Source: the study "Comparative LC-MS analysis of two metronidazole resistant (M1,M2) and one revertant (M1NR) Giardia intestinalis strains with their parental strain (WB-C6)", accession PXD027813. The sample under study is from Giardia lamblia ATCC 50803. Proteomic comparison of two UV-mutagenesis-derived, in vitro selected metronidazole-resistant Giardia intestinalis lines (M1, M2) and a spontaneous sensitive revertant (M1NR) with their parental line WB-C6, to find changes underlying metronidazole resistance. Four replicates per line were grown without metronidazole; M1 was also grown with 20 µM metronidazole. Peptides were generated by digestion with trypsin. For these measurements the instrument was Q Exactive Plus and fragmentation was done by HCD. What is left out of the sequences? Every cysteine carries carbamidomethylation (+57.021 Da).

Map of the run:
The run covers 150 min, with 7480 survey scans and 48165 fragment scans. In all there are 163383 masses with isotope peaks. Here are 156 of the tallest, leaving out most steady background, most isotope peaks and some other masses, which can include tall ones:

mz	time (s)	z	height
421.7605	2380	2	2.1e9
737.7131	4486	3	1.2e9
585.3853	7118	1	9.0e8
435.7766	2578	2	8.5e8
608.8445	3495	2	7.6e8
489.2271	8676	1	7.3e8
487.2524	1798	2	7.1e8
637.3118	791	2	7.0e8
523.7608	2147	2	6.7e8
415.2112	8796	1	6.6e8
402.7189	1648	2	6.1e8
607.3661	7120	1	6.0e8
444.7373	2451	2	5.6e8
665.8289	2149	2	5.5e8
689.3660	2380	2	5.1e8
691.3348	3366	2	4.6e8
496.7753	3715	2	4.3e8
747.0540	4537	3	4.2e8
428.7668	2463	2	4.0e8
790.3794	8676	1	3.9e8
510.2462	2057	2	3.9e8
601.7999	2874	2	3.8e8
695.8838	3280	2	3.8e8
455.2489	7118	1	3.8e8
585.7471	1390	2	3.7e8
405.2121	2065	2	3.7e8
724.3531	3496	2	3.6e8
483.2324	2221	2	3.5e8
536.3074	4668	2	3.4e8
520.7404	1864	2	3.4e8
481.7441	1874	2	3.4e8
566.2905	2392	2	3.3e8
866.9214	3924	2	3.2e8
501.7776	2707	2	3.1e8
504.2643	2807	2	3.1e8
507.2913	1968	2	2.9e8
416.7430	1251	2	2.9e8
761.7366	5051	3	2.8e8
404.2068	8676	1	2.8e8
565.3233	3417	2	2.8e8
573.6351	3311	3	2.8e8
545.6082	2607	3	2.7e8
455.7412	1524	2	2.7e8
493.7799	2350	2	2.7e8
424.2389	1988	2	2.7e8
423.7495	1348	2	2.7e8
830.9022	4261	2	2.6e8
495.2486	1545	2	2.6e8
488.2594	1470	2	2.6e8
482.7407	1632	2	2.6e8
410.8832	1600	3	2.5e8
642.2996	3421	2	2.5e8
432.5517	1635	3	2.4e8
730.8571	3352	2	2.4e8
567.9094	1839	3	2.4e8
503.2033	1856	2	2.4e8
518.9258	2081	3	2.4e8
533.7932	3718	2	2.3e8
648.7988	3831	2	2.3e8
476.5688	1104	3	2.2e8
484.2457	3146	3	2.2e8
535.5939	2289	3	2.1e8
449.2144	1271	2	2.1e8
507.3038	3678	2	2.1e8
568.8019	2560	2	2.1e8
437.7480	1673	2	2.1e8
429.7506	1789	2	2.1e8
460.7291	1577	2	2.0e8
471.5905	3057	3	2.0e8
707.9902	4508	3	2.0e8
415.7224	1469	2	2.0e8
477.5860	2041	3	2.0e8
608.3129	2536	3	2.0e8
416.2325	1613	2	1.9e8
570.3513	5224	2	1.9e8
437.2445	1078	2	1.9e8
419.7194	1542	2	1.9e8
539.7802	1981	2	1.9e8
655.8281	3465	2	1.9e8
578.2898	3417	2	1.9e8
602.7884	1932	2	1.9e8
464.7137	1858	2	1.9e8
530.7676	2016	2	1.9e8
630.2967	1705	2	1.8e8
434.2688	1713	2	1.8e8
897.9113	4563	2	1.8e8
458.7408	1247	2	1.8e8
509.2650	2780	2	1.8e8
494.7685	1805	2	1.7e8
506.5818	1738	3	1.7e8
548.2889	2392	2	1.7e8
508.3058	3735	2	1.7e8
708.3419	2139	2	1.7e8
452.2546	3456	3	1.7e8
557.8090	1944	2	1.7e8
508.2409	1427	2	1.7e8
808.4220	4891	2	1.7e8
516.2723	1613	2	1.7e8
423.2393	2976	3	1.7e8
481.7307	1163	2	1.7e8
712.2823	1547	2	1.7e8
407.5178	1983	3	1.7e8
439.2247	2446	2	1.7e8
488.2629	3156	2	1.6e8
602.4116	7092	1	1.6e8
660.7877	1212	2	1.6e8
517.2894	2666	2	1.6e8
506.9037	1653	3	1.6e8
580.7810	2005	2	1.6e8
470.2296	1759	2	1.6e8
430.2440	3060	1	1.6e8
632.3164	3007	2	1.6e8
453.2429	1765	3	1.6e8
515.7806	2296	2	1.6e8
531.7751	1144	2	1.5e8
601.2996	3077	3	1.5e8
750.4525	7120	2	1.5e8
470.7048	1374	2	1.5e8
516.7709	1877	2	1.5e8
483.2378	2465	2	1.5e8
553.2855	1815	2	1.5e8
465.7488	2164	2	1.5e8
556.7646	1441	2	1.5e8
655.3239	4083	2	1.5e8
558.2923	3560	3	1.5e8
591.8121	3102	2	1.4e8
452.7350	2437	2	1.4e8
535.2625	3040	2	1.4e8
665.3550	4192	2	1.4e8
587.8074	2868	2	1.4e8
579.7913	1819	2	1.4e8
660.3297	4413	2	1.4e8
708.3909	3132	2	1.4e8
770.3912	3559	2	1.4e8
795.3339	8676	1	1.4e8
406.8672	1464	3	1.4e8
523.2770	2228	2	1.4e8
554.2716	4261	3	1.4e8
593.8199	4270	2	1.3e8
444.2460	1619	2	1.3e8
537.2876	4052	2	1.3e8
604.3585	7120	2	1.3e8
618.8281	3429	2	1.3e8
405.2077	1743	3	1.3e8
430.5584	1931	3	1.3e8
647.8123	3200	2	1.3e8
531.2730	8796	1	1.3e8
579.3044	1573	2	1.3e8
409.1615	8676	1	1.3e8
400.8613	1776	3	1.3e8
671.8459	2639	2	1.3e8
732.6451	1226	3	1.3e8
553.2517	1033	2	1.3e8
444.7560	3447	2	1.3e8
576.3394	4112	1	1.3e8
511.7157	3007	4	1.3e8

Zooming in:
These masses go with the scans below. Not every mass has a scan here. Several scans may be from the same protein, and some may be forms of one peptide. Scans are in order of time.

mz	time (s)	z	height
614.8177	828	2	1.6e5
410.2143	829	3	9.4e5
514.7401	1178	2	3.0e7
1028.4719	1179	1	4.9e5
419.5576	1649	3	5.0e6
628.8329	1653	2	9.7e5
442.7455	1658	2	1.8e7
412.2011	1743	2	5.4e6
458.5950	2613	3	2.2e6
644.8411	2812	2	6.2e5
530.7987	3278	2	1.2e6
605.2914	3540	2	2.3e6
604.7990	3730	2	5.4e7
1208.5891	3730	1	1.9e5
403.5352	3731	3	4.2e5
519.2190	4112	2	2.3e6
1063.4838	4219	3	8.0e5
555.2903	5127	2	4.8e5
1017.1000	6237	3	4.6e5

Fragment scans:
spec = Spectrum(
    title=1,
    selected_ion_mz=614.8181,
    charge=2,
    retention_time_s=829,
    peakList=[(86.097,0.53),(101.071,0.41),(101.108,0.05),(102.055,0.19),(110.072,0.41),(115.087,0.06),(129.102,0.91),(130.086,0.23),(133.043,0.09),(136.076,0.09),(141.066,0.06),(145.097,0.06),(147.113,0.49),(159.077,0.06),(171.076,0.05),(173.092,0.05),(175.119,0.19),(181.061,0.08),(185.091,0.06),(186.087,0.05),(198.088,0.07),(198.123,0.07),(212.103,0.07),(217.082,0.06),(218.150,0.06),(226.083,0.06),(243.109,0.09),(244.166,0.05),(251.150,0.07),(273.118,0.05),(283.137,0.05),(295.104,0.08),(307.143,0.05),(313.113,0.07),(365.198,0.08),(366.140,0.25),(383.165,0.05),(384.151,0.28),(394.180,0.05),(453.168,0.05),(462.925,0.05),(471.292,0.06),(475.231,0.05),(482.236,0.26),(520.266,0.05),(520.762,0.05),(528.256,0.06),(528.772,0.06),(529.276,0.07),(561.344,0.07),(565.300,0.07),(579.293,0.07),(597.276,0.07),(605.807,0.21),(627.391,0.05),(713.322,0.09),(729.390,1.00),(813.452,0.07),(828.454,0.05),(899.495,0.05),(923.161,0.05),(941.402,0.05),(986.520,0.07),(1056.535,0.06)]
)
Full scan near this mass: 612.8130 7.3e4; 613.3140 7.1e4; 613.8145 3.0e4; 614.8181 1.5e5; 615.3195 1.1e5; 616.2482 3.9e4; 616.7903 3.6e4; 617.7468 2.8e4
Assignment: QNSAVPGQQATK (0.90)
Protein: Microtubule-binding calmodulin-regulated spectrin-associated protein (GL50803_004587, A8BRM3)
Ion assignments:
m/z 101.071: a1
m/z 101.108: immonium K
m/z 129.102: y1-H2O
m/z 130.086: y1-NH3
m/z 141.066: int(SA-H2O)
m/z 145.097: int(AT-CO)
m/z 147.113: y1
m/z 159.077: int(SA)
m/z 173.092: int(AT)
m/z 186.087: int(GQ)
m/z 226.083: b2-NH3
m/z 243.109: b2
m/z 273.118: int(NSA)
m/z 283.137: int(PGQ)
m/z 313.113: b3-NH3
m/z 365.198: y7++
m/z 383.165: b4-H2O
m/z 384.151: b4-NH3
m/z 482.236: b5-H2O
m/z 579.293: b6-H2O
m/z 605.807: precursor-H2O++
m/z 729.390: y7
m/z 828.454: y8
m/z 899.495: y9
m/z 986.520: y10

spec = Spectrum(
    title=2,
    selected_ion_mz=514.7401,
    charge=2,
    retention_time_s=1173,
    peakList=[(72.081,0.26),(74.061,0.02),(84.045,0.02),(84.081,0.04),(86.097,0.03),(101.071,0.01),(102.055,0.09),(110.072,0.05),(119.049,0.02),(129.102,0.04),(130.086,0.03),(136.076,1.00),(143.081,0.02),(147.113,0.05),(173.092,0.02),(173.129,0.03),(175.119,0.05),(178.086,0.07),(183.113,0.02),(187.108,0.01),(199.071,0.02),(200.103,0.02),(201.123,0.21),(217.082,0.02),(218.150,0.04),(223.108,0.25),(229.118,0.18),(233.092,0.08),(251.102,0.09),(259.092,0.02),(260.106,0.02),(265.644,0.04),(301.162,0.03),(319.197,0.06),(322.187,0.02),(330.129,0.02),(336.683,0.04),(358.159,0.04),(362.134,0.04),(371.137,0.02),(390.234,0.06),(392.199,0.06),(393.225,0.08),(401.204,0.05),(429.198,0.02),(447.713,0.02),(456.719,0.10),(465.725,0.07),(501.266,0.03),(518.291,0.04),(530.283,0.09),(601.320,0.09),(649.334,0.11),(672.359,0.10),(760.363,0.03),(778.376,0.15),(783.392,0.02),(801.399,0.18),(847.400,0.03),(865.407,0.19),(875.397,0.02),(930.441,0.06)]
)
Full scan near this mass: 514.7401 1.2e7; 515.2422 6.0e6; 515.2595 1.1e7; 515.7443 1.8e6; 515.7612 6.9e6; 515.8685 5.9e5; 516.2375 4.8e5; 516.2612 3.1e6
Assignment: YSEMQATAK (0.99)
Protein: Pyruvate-flavodoxin oxidoreductase (GL50803_0017063, A8B852)
Ion assignments:
m/z 74.061: immonium T
m/z 84.045: immonium E-H2O
m/z 84.081: immonium K-NH3
m/z 101.071: immonium Q
m/z 102.055: immonium E
m/z 129.102: y1-H2O
m/z 130.086: y1-NH3
m/z 136.076: immonium Y
m/z 147.113: y1
m/z 173.092: int(AT)
m/z 187.108: y4-NH3++
m/z 199.071: int(SE-H2O)
m/z 200.103: int(QA)
m/z 201.123: y2-NH3
m/z 217.082: int(SE)
m/z 218.150: y2
m/z 223.108: a2
m/z 233.092: b2-H2O
m/z 251.102: b2
m/z 260.106: int(MQ)
m/z 319.197: y3
m/z 362.134: b3-H2O
m/z 390.234: y4
m/z 501.266: y5-NH3
m/z 518.291: y5
m/z 649.334: y6
m/z 760.363: y7-H2O
m/z 778.376: y7
m/z 847.400: y8-H2O
m/z 865.407: y8
Probable co-eluting peptide: VEEAAHAFR, charge 2, m/z 515.26; its peaks: y1 175.119, b2 229.118, y2 322.187, b3 358.159, y3 393.225, b4 429.198, y4 530.283, y5 601.320, y6 672.359, y7 801.399, y8 930.441

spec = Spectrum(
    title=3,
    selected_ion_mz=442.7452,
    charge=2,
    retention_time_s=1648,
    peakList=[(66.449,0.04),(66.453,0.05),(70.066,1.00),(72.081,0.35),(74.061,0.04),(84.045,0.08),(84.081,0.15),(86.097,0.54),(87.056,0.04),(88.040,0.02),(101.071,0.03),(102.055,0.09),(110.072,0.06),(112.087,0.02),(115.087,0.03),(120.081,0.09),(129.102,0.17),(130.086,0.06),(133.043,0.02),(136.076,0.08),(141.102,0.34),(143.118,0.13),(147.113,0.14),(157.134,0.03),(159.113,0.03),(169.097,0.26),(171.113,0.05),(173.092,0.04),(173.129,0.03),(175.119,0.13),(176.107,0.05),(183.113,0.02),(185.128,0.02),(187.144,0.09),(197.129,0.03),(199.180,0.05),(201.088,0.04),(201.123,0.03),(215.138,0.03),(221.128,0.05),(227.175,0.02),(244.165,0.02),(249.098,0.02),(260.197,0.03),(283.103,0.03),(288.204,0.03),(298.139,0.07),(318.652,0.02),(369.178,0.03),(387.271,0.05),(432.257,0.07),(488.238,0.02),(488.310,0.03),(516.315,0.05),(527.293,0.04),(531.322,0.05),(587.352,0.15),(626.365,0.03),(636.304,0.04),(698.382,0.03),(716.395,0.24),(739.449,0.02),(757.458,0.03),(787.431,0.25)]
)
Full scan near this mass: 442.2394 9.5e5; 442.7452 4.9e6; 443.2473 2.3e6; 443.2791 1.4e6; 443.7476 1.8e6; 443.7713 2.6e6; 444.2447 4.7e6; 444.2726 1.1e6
Assignment: PAEAEVLR (0.99)
Protein: Pyruvate-flavodoxin oxidoreductase (GL50803_0017063, A8B852)
Ion assignments:
m/z 70.066: immonium P
m/z 72.081: immonium V
m/z 84.045: immonium E-H2O
m/z 86.097: immonium L/I
m/z 102.055: immonium E
m/z 112.087: immonium R-NH3
m/z 141.102: a2
m/z 169.097: b2
m/z 173.092: int(AE-CO)
m/z 175.119: y1
m/z 201.088: int(AE)
m/z 288.204: y2
m/z 298.139: b3
m/z 369.178: b4
m/z 387.271: y3
m/z 516.315: y4
m/z 587.352: y5
m/z 698.382: y6-H2O
m/z 716.395: y6
m/z 787.431: y7

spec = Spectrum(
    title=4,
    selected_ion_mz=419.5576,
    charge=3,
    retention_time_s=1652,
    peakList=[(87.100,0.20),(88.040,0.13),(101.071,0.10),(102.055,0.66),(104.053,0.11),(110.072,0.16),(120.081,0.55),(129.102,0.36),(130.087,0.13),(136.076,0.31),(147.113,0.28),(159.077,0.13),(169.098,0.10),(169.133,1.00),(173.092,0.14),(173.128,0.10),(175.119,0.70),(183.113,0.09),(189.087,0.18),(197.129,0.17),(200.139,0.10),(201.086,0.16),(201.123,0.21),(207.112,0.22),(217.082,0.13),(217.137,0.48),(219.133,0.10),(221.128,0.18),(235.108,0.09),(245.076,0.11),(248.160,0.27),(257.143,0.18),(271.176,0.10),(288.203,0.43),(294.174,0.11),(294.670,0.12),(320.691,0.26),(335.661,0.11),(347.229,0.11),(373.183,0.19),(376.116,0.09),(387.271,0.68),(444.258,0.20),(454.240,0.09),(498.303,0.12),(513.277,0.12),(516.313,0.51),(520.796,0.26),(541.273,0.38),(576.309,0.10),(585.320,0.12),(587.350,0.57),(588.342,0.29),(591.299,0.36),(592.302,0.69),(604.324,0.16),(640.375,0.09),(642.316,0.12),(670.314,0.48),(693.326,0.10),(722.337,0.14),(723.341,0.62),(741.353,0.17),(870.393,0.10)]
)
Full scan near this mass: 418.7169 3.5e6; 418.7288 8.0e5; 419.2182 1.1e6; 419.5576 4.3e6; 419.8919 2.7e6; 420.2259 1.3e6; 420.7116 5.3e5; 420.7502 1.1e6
Relative to scan 3, this peptide measures about 372.18 Da heavier. The peaks in common include that scan's y1, y2, y3, y4 and y5. Moved by the same mass: that scan's b2 to 541.273 (b5 here), b3 to 670.314 (b6 here), b4 to 741.353 (b7 here).
Assignment: SERPAEAEVLR (0.99)
Protein: Pyruvate-flavodoxin oxidoreductase (GL50803_0017063, A8B852)
Ion assignments:
m/z 102.055: immonium E
m/z 175.119: y1
m/z 189.087: a2
m/z 217.082: b2
m/z 271.176: y2-NH3
m/z 288.203: y2
m/z 335.661: b6++
m/z 373.183: b3
m/z 387.271: y3
m/z 454.240: int(ERPA)
m/z 498.303: y4-H2O
m/z 513.277: a5
m/z 516.313: y4
m/z 520.796: y9++
m/z 541.273: b5
m/z 576.309: y10-H2O++
m/z 585.320: y10++
m/z 587.350: y5
m/z 642.316: a6
m/z 670.314: b6
m/z 723.341: b7-H2O
m/z 741.353: b7
m/z 870.393: b8

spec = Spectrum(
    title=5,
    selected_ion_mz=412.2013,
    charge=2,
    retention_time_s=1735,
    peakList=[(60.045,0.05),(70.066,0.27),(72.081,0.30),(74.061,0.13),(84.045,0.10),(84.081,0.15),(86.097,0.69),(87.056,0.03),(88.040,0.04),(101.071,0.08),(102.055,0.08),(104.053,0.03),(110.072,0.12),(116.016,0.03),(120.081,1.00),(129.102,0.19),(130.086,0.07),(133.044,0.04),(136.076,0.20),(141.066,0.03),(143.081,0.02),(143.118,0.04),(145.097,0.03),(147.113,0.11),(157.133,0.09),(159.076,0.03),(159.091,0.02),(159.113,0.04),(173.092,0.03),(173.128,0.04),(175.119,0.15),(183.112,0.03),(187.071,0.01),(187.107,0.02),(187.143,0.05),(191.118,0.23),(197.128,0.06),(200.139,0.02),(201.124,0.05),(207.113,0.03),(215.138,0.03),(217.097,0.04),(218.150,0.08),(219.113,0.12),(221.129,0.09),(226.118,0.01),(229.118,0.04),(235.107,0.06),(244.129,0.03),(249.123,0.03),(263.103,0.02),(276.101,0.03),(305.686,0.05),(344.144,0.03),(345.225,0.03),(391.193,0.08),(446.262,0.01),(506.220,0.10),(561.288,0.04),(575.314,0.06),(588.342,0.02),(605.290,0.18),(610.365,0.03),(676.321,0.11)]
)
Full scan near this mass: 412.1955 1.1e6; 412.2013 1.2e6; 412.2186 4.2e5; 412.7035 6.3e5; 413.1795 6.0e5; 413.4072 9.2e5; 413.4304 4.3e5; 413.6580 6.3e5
Assignment: FAVDTDR (0.85)
Protein: Iron-sulfur cluster biosynthesis protein IscA (GL50803_0014821, A8BCH8)
Ion assignments:
m/z 72.081: immonium V
m/z 74.061: immonium T
m/z 88.040: immonium D
m/z 120.081: immonium F
m/z 175.119: y1
m/z 191.118: a2
m/z 219.113: b2
m/z 391.193: y3
m/z 506.220: y4
m/z 605.290: y5
m/z 676.321: y6

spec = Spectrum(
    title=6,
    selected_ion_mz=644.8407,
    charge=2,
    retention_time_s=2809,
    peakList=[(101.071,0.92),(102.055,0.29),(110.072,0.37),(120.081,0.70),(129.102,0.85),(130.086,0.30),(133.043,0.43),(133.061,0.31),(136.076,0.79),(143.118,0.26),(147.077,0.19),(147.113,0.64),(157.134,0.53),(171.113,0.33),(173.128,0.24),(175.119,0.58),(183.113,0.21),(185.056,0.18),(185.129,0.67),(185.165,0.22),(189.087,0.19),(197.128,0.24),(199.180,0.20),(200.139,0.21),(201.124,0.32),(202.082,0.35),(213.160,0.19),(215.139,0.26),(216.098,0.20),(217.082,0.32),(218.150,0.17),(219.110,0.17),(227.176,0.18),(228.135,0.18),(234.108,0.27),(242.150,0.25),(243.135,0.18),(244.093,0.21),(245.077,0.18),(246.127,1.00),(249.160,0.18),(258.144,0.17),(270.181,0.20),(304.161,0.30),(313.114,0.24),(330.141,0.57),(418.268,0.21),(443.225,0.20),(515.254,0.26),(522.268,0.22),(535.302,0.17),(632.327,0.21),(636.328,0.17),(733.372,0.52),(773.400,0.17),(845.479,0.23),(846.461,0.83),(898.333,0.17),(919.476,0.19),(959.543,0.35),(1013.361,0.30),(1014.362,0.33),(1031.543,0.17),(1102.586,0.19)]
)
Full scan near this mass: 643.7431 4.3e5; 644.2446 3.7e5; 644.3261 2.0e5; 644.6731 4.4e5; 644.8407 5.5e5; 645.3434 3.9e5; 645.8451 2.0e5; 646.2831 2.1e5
Assignment: SNQLLTDQEIK (0.99)
Protein: Uncharacterized protein (GL50803_0016307, A0A644FAQ9)
Ion assignments:
m/z 101.071: immonium Q
m/z 102.055: immonium E
m/z 129.102: y1-H2O
m/z 130.086: y1-NH3
m/z 147.113: y1
m/z 185.056: b2-NH3
m/z 202.082: b2
m/z 313.114: b3-NH3
m/z 330.141: b3
m/z 443.225: b4
m/z 535.302: y9-H2O++
m/z 632.327: y5
m/z 636.328: precursor-NH3++
m/z 733.372: y6
m/z 846.461: y7
m/z 959.543: y8

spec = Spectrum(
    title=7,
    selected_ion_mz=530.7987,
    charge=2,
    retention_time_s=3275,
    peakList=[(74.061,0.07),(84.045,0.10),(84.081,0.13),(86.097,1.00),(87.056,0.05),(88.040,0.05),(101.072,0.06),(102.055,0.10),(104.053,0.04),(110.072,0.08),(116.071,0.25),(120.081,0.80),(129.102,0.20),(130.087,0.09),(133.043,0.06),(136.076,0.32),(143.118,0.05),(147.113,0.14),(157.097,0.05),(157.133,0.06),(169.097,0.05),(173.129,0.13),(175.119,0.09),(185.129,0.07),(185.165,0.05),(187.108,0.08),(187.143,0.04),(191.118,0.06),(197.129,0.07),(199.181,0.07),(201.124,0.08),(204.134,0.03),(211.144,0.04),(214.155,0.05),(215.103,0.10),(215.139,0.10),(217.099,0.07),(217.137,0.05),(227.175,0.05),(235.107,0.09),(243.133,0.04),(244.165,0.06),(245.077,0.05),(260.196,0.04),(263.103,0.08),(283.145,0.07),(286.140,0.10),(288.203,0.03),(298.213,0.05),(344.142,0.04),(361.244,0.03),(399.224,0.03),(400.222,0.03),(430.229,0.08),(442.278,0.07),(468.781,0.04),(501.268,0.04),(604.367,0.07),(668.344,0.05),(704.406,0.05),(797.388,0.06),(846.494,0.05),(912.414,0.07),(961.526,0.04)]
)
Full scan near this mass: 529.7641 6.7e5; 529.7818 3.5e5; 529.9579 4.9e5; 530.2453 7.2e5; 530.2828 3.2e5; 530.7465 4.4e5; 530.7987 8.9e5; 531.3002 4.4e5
Assignment: VDELSGSLIK (0.99)
Protein: Microtubule-binding calmodulin-regulated spectrin-associated protein (GL50803_004587, A8BRM3)
Ion assignments:
m/z 84.045: immonium E-H2O
m/z 84.081: immonium K-NH3
m/z 86.097: immonium L/I
m/z 88.040: immonium D
m/z 102.055: immonium E
m/z 129.102: y1-H2O
m/z 130.087: y1-NH3
m/z 147.113: y1
m/z 187.108: a2
m/z 215.103: b2
m/z 260.196: y2
m/z 344.142: b3
m/z 604.367: y6
m/z 846.494: y8
m/z 961.526: y9

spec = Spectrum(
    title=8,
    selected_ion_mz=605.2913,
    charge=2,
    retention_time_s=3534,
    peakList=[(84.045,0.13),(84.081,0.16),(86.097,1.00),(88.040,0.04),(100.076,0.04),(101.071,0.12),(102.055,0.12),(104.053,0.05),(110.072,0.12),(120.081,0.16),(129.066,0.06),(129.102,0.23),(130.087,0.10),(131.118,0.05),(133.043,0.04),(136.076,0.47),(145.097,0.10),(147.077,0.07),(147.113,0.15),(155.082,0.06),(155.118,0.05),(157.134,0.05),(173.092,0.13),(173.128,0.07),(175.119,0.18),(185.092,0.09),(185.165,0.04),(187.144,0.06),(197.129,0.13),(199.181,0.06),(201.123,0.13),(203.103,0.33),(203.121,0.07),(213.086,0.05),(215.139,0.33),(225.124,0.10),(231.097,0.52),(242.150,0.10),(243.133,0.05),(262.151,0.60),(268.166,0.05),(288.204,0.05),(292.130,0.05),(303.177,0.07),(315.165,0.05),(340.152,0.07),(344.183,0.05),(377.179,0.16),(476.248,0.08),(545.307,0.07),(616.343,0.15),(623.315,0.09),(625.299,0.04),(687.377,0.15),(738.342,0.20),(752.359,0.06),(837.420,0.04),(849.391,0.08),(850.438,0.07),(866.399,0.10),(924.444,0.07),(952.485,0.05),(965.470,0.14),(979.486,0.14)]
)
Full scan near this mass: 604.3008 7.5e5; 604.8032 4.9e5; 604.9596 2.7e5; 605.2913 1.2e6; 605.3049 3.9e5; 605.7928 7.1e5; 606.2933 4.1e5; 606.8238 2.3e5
Assignment: TELQDFVN(deam)SR (0.99)
Protein: Pyruvate-flavodoxin oxidoreductase (GL50803_0017063, A8B852)
Ion assignments:
m/z 84.045: immonium E-H2O
m/z 86.097: immonium L/I
m/z 88.040: immonium D
m/z 101.071: immonium Q
m/z 102.055: immonium E
m/z 120.081: immonium F
m/z 175.119: y1
m/z 203.103: a2
m/z 213.086: b2-H2O
m/z 215.139: int(EL-CO)
m/z 225.124: int(EL-H2O)
m/z 231.097: b2
m/z 242.150: int(LQ)
m/z 243.133: int(EL)
m/z 262.151: y2
m/z 344.183: b3
m/z 377.179: y3
m/z 476.248: y4
m/z 623.315: y5
m/z 738.342: y6
m/z 866.399: y7
m/z 979.486: y8

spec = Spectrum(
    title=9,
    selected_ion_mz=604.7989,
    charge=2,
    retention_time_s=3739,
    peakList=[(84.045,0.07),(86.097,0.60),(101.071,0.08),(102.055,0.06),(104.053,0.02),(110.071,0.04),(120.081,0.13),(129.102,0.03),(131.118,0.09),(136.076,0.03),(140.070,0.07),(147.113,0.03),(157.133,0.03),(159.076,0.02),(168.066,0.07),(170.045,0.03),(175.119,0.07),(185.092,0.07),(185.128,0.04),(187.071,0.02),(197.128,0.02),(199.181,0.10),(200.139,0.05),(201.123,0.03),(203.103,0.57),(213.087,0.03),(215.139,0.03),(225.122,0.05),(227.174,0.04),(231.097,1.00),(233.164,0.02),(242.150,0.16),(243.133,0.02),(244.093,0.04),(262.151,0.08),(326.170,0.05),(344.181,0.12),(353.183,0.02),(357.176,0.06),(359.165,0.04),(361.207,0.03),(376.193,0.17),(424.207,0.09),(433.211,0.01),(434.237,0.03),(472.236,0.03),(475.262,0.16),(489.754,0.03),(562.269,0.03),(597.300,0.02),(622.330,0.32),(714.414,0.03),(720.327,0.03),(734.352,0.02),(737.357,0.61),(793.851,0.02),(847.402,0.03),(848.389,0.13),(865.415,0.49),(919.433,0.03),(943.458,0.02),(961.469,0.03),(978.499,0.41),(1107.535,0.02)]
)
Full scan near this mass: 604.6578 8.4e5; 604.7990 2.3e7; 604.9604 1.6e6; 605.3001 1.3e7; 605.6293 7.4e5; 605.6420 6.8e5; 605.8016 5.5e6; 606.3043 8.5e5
Against scan 8, the neutral mass is about 0.98 Da lighter. The peaks in common include scan 8's b2, b3, y1 and y2. Moved by the same mass: that scan's y3 to 376.193, y4 to 475.262, y5 to 622.330, y6 to 737.357, y7 to 865.415.
Assignment: TELQDFVNSR (0.99)
Protein: Pyruvate-flavodoxin oxidoreductase (GL50803_0017063, A8B852)
Ion assignments:
m/z 84.045: immonium E-H2O
m/z 86.097: immonium L/I
m/z 101.071: immonium Q
m/z 102.055: immonium E
m/z 120.081: immonium F
m/z 175.119: y1
m/z 203.103: a2
m/z 213.087: b2-H2O
m/z 215.139: int(EL-CO)
m/z 225.122: int(EL-H2O)
m/z 231.097: b2
m/z 242.150: int(LQ)
m/z 243.133: int(EL)
m/z 244.093: int(QD)
m/z 262.151: y2
m/z 326.170: b3-H2O
m/z 344.181: b3
m/z 357.176: int(LQD)
m/z 359.165: y3-NH3
m/z 376.193: y3
m/z 424.207: y7-H2O++
m/z 433.211: y7++
m/z 472.236: b4
m/z 475.262: y4
m/z 489.754: y8++
m/z 622.330: y5
m/z 720.327: y6-NH3
m/z 737.357: y6
m/z 847.402: y7-H2O
m/z 848.389: y7-NH3
m/z 865.415: y7
m/z 961.469: y8-NH3
m/z 978.499: y8
m/z 1107.535: y9
Probable co-eluting peptide: ILFSNDGFGQHYATSR, charge 3, m/z 604.96; its peaks: b2 227.174, y4 434.237, y5 597.300, y6 734.352, y8 919.433

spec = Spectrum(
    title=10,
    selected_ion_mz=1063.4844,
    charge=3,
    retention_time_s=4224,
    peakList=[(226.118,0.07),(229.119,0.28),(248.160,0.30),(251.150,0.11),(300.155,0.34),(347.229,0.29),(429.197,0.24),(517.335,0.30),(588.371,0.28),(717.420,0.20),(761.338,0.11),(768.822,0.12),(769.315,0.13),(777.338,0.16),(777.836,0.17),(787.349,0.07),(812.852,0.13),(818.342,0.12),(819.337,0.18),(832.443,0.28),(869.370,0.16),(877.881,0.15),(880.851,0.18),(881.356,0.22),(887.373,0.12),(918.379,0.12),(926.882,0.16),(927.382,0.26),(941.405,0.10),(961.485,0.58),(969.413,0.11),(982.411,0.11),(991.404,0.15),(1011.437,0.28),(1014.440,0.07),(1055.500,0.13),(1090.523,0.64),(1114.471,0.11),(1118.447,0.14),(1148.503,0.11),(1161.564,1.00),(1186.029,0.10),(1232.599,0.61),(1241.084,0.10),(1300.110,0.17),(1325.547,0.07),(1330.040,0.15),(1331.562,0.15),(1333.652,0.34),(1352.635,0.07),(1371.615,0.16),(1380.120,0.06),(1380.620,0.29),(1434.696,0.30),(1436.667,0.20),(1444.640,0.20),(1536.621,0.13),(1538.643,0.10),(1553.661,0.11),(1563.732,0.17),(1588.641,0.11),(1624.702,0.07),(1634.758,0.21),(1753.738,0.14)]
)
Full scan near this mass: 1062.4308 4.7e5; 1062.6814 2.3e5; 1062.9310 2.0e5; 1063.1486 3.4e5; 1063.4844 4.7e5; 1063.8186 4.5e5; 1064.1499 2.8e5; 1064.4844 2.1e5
Assignment: AEVECTQDNALHNAAETTAAEEDEAGLVTK isolated at M+1 (0.99)
Protein: Microtubule-binding calmodulin-regulated spectrin-associated protein (GL50803_004587, A8BRM3)
Ion assignments:
m/z 229.119: int(EV)
m/z 248.160: y2
m/z 251.150: int(LH)
m/z 300.155: b3
m/z 347.229: y3
m/z 429.197: b4
m/z 517.335: y5
m/z 588.371: y6
m/z 717.420: y7
m/z 768.822: b14-NH3++
m/z 777.338: b14++
m/z 777.836: b14++ 13C
m/z 812.852: b15++
m/z 818.342: b7
m/z 832.443: y8
m/z 961.485: y9
m/z 969.413: b18-H2O++
m/z 1090.523: y10
m/z 1118.447: b10
m/z 1161.564: y11
m/z 1232.599: y12
m/z 1241.084: y24-NH3++
m/z 1300.110: y25++
m/z 1333.652: y13
m/z 1371.615: y26-NH3++
m/z 1380.120: y26++
m/z 1380.620: y26++ 13C
m/z 1434.696: y14
m/z 1444.640: y27++
m/z 1536.621: b14-NH3
m/z 1553.661: b14
m/z 1563.732: y15
m/z 1624.702: b15
m/z 1634.758: y16
m/z 1753.738: b16

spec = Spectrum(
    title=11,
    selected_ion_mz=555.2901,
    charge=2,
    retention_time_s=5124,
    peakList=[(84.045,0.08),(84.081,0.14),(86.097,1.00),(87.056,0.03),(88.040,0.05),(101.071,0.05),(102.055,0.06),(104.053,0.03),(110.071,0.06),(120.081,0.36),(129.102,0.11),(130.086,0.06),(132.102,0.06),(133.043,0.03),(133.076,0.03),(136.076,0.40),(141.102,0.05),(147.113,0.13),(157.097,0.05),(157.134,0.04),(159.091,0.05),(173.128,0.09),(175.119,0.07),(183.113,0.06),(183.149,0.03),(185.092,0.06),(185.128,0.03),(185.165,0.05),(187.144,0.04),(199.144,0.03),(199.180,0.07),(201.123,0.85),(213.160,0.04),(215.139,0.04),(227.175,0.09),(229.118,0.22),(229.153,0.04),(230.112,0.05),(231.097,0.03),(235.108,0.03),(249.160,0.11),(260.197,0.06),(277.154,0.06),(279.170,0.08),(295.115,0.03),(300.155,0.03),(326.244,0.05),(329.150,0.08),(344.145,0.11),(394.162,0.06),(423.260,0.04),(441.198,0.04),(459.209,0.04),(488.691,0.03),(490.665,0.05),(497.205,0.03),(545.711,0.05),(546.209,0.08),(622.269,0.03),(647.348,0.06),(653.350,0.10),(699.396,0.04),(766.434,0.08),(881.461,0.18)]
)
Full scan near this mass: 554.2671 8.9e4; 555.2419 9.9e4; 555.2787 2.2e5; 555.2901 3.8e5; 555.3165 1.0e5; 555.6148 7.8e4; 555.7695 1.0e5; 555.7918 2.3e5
Assignment: DLDLTEYIK (0.99)
Protein: Uncharacterized protein (GL50803_0016307, A0A644FAQ9)
Ion assignments:
m/z 84.045: immonium E-H2O
m/z 84.081: immonium K-NH3
m/z 86.097: immonium L/I
m/z 88.040: a1
m/z 102.055: immonium E
m/z 129.102: y1-H2O
m/z 130.086: y1-NH3
m/z 136.076: immonium Y
m/z 147.113: y1
m/z 187.144: int(LT-CO)
m/z 201.123: a2
m/z 215.139: int(LT)
m/z 229.118: b2
m/z 231.097: int(TE)
m/z 249.160: int(YI-CO)
m/z 260.197: y2
m/z 277.154: int(YI)
m/z 344.145: b3
m/z 394.162: int(TEY)
m/z 423.260: y3
m/z 459.209: int(DLTE)
m/z 653.350: y5
m/z 766.434: y6
m/z 881.461: y7

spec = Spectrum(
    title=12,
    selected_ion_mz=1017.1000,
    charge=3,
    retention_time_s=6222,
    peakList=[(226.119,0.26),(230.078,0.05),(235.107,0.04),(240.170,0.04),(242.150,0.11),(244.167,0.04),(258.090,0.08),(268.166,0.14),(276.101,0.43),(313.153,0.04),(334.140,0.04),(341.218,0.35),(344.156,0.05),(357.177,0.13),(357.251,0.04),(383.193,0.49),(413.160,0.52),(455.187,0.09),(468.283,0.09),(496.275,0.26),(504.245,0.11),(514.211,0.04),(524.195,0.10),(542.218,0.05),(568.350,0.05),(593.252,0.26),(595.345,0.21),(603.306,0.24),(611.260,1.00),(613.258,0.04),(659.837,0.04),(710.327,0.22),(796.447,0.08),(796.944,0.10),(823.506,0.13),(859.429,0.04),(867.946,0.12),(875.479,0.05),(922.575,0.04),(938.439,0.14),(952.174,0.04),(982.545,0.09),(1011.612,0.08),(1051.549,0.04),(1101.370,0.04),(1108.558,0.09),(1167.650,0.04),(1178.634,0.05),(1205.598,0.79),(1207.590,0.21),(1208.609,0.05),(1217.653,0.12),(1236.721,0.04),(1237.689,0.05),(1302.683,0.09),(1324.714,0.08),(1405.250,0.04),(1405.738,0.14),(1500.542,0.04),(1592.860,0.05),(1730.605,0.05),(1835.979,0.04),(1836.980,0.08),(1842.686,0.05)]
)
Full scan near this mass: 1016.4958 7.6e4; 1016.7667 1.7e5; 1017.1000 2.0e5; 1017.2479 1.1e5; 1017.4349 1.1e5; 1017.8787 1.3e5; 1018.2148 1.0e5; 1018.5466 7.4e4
Assignment: DNPQSSGSCSCGESFEIPGLDIVPTPCH isolated at M+2 (0.90)
Protein: Iron-sulfur cluster biosynthesis protein IscA (GL50803_0014821, A8BCH8)
Ion assignments:
m/z 226.119: int(PQ)
m/z 230.078: b2
m/z 235.107: int(SF)
m/z 258.090: int(PC)
m/z 268.166: int(IPG)
m/z 313.153: int(PQS)
m/z 383.193: int(PGLD)
m/z 413.160: y3
m/z 455.187: b4
m/z 496.275: int(PGLDI)
m/z 514.211: y4
m/z 542.218: b5
m/z 593.252: y5-H2O
m/z 595.345: int(PGLDIV)
m/z 603.306: y11++
m/z 611.260: y5
m/z 659.837: y12++
m/z 710.327: y6
m/z 938.439: y8
m/z 1108.558: y10
m/z 1205.598: y11
m/z 1842.686: b17

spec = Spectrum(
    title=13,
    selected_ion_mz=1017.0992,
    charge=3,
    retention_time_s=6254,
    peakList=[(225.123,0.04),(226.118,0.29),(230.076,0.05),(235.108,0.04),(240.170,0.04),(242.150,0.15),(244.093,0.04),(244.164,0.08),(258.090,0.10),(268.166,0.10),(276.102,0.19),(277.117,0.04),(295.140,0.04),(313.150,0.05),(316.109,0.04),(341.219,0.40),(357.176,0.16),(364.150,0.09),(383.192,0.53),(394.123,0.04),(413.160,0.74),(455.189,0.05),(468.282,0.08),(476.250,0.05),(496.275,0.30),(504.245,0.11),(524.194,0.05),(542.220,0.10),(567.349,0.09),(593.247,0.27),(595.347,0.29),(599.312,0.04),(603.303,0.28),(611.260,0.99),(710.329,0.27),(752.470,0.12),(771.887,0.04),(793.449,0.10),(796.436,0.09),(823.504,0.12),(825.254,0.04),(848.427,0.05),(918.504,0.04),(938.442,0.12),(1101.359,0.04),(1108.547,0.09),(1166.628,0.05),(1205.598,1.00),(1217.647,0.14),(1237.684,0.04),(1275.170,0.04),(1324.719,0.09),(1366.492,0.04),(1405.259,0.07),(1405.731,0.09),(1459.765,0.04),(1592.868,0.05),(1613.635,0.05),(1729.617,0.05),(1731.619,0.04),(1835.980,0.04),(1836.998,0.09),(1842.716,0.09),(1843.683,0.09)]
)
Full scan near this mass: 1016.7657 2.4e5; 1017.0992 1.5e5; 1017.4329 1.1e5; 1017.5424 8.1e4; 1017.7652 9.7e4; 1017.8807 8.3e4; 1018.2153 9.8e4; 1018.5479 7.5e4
Assignment: DNPQSSGSCSCGESFEIPGLDIVPTPCH isolated at M+2 (0.90)
Protein: Iron-sulfur cluster biosynthesis protein IscA (GL50803_0014821, A8BCH8)
Ion assignments:
m/z 226.118: int(PQ)
m/z 230.076: b2
m/z 235.108: int(SF)
m/z 258.090: int(PC)
m/z 268.166: int(IPG)
m/z 277.117: int(FE)
m/z 295.140: int(PQS-H2O)
m/z 313.150: int(PQS)
m/z 316.109: y2
m/z 364.150: int(ESF)
m/z 383.192: int(PGLD)
m/z 413.160: y3
m/z 455.189: b4
m/z 496.275: int(PGLDI)
m/z 542.220: b5
m/z 593.247: y5-H2O
m/z 595.347: int(PGLDIV)
m/z 603.303: y11++
m/z 611.260: y5
m/z 710.329: y6
m/z 938.442: y8
m/z 1108.547: y10
m/z 1205.598: y11
m/z 1729.617: b16

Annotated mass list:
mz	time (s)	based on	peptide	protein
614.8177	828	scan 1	QNSAVPGQQATK	Microtubule-binding calmodulin-regulated spectrin-associated protein (A8BRM3)
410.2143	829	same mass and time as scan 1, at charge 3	QNSAVPGQQATK	Microtubule-binding calmodulin-regulated spectrin-associated protein (A8BRM3)
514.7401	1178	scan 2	YSEMQATAK	Pyruvate-flavodoxin oxidoreductase (A8B852)
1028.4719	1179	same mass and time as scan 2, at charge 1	YSEMQATAK	Pyruvate-flavodoxin oxidoreductase (A8B852)
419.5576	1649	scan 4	SERPAEAEVLR	Pyruvate-flavodoxin oxidoreductase (A8B852)
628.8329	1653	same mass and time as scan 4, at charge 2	SERPAEAEVLR	Pyruvate-flavodoxin oxidoreductase (A8B852)
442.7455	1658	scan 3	PAEAEVLR	Pyruvate-flavodoxin oxidoreductase (A8B852)
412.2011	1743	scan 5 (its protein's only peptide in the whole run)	FAVDTDR	Iron-sulfur cluster biosynthesis protein IscA (A8BCH8) (rests on one peptide)
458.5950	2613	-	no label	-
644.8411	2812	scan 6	SNQLLTDQEIK	Uncharacterized protein (A0A644FAQ9)
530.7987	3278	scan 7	VDELSGSLIK	Microtubule-binding calmodulin-regulated spectrin-associated protein (A8BRM3)
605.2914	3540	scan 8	TELQDFVN(deam)SR	Pyruvate-flavodoxin oxidoreductase (A8B852)
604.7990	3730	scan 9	TELQDFVNSR	Pyruvate-flavodoxin oxidoreductase (A8B852)
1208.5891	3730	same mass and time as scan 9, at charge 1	TELQDFVNSR	Pyruvate-flavodoxin oxidoreductase (A8B852)
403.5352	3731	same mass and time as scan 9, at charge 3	TELQDFVNSR	Pyruvate-flavodoxin oxidoreductase (A8B852)
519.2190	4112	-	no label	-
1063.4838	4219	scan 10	AEVECTQDNALHNAAETTAAEEDEAGLVTK isolated at M+1	Microtubule-binding calmodulin-regulated spectrin-associated protein (A8BRM3)
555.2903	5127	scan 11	DLDLTEYIK	Uncharacterized protein (A0A644FAQ9)
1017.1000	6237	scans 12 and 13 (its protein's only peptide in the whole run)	DNPQSSGSCSCGESFEIPGLDIVPTPCH isolated at M+2	Iron-sulfur cluster biosynthesis protein IscA (A8BCH8) (rests on one peptide)

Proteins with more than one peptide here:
- Scans 1, 7 and 10: 3 peptides of Microtubule-binding calmodulin-regulated spectrin-associated protein (GL50803_004587, A8BRM3). These scans cover residues 53-64, 508-537 and 782-791 of its 847 residues.
- Scans 2, 3, 4, 8 and 9: 4 peptides of Pyruvate-flavodoxin oxidoreductase (GL50803_0017063, A8B852). These scans cover residues 1165-1185 and 1189-1197 of its 1199 residues.
- Scans 5, 12 and 13: 2 peptides of Iron-sulfur cluster biosynthesis protein IscA (GL50803_0014821, A8BCH8). These scans cover residues 54-60 and 104-131 of its 131 residues.
- Scans 6 and 11: 2 peptides of Uncharacterized protein (GL50803_0016307, A0A644FAQ9). These scans cover residues 551-559 and 636-646 of its 857 residues.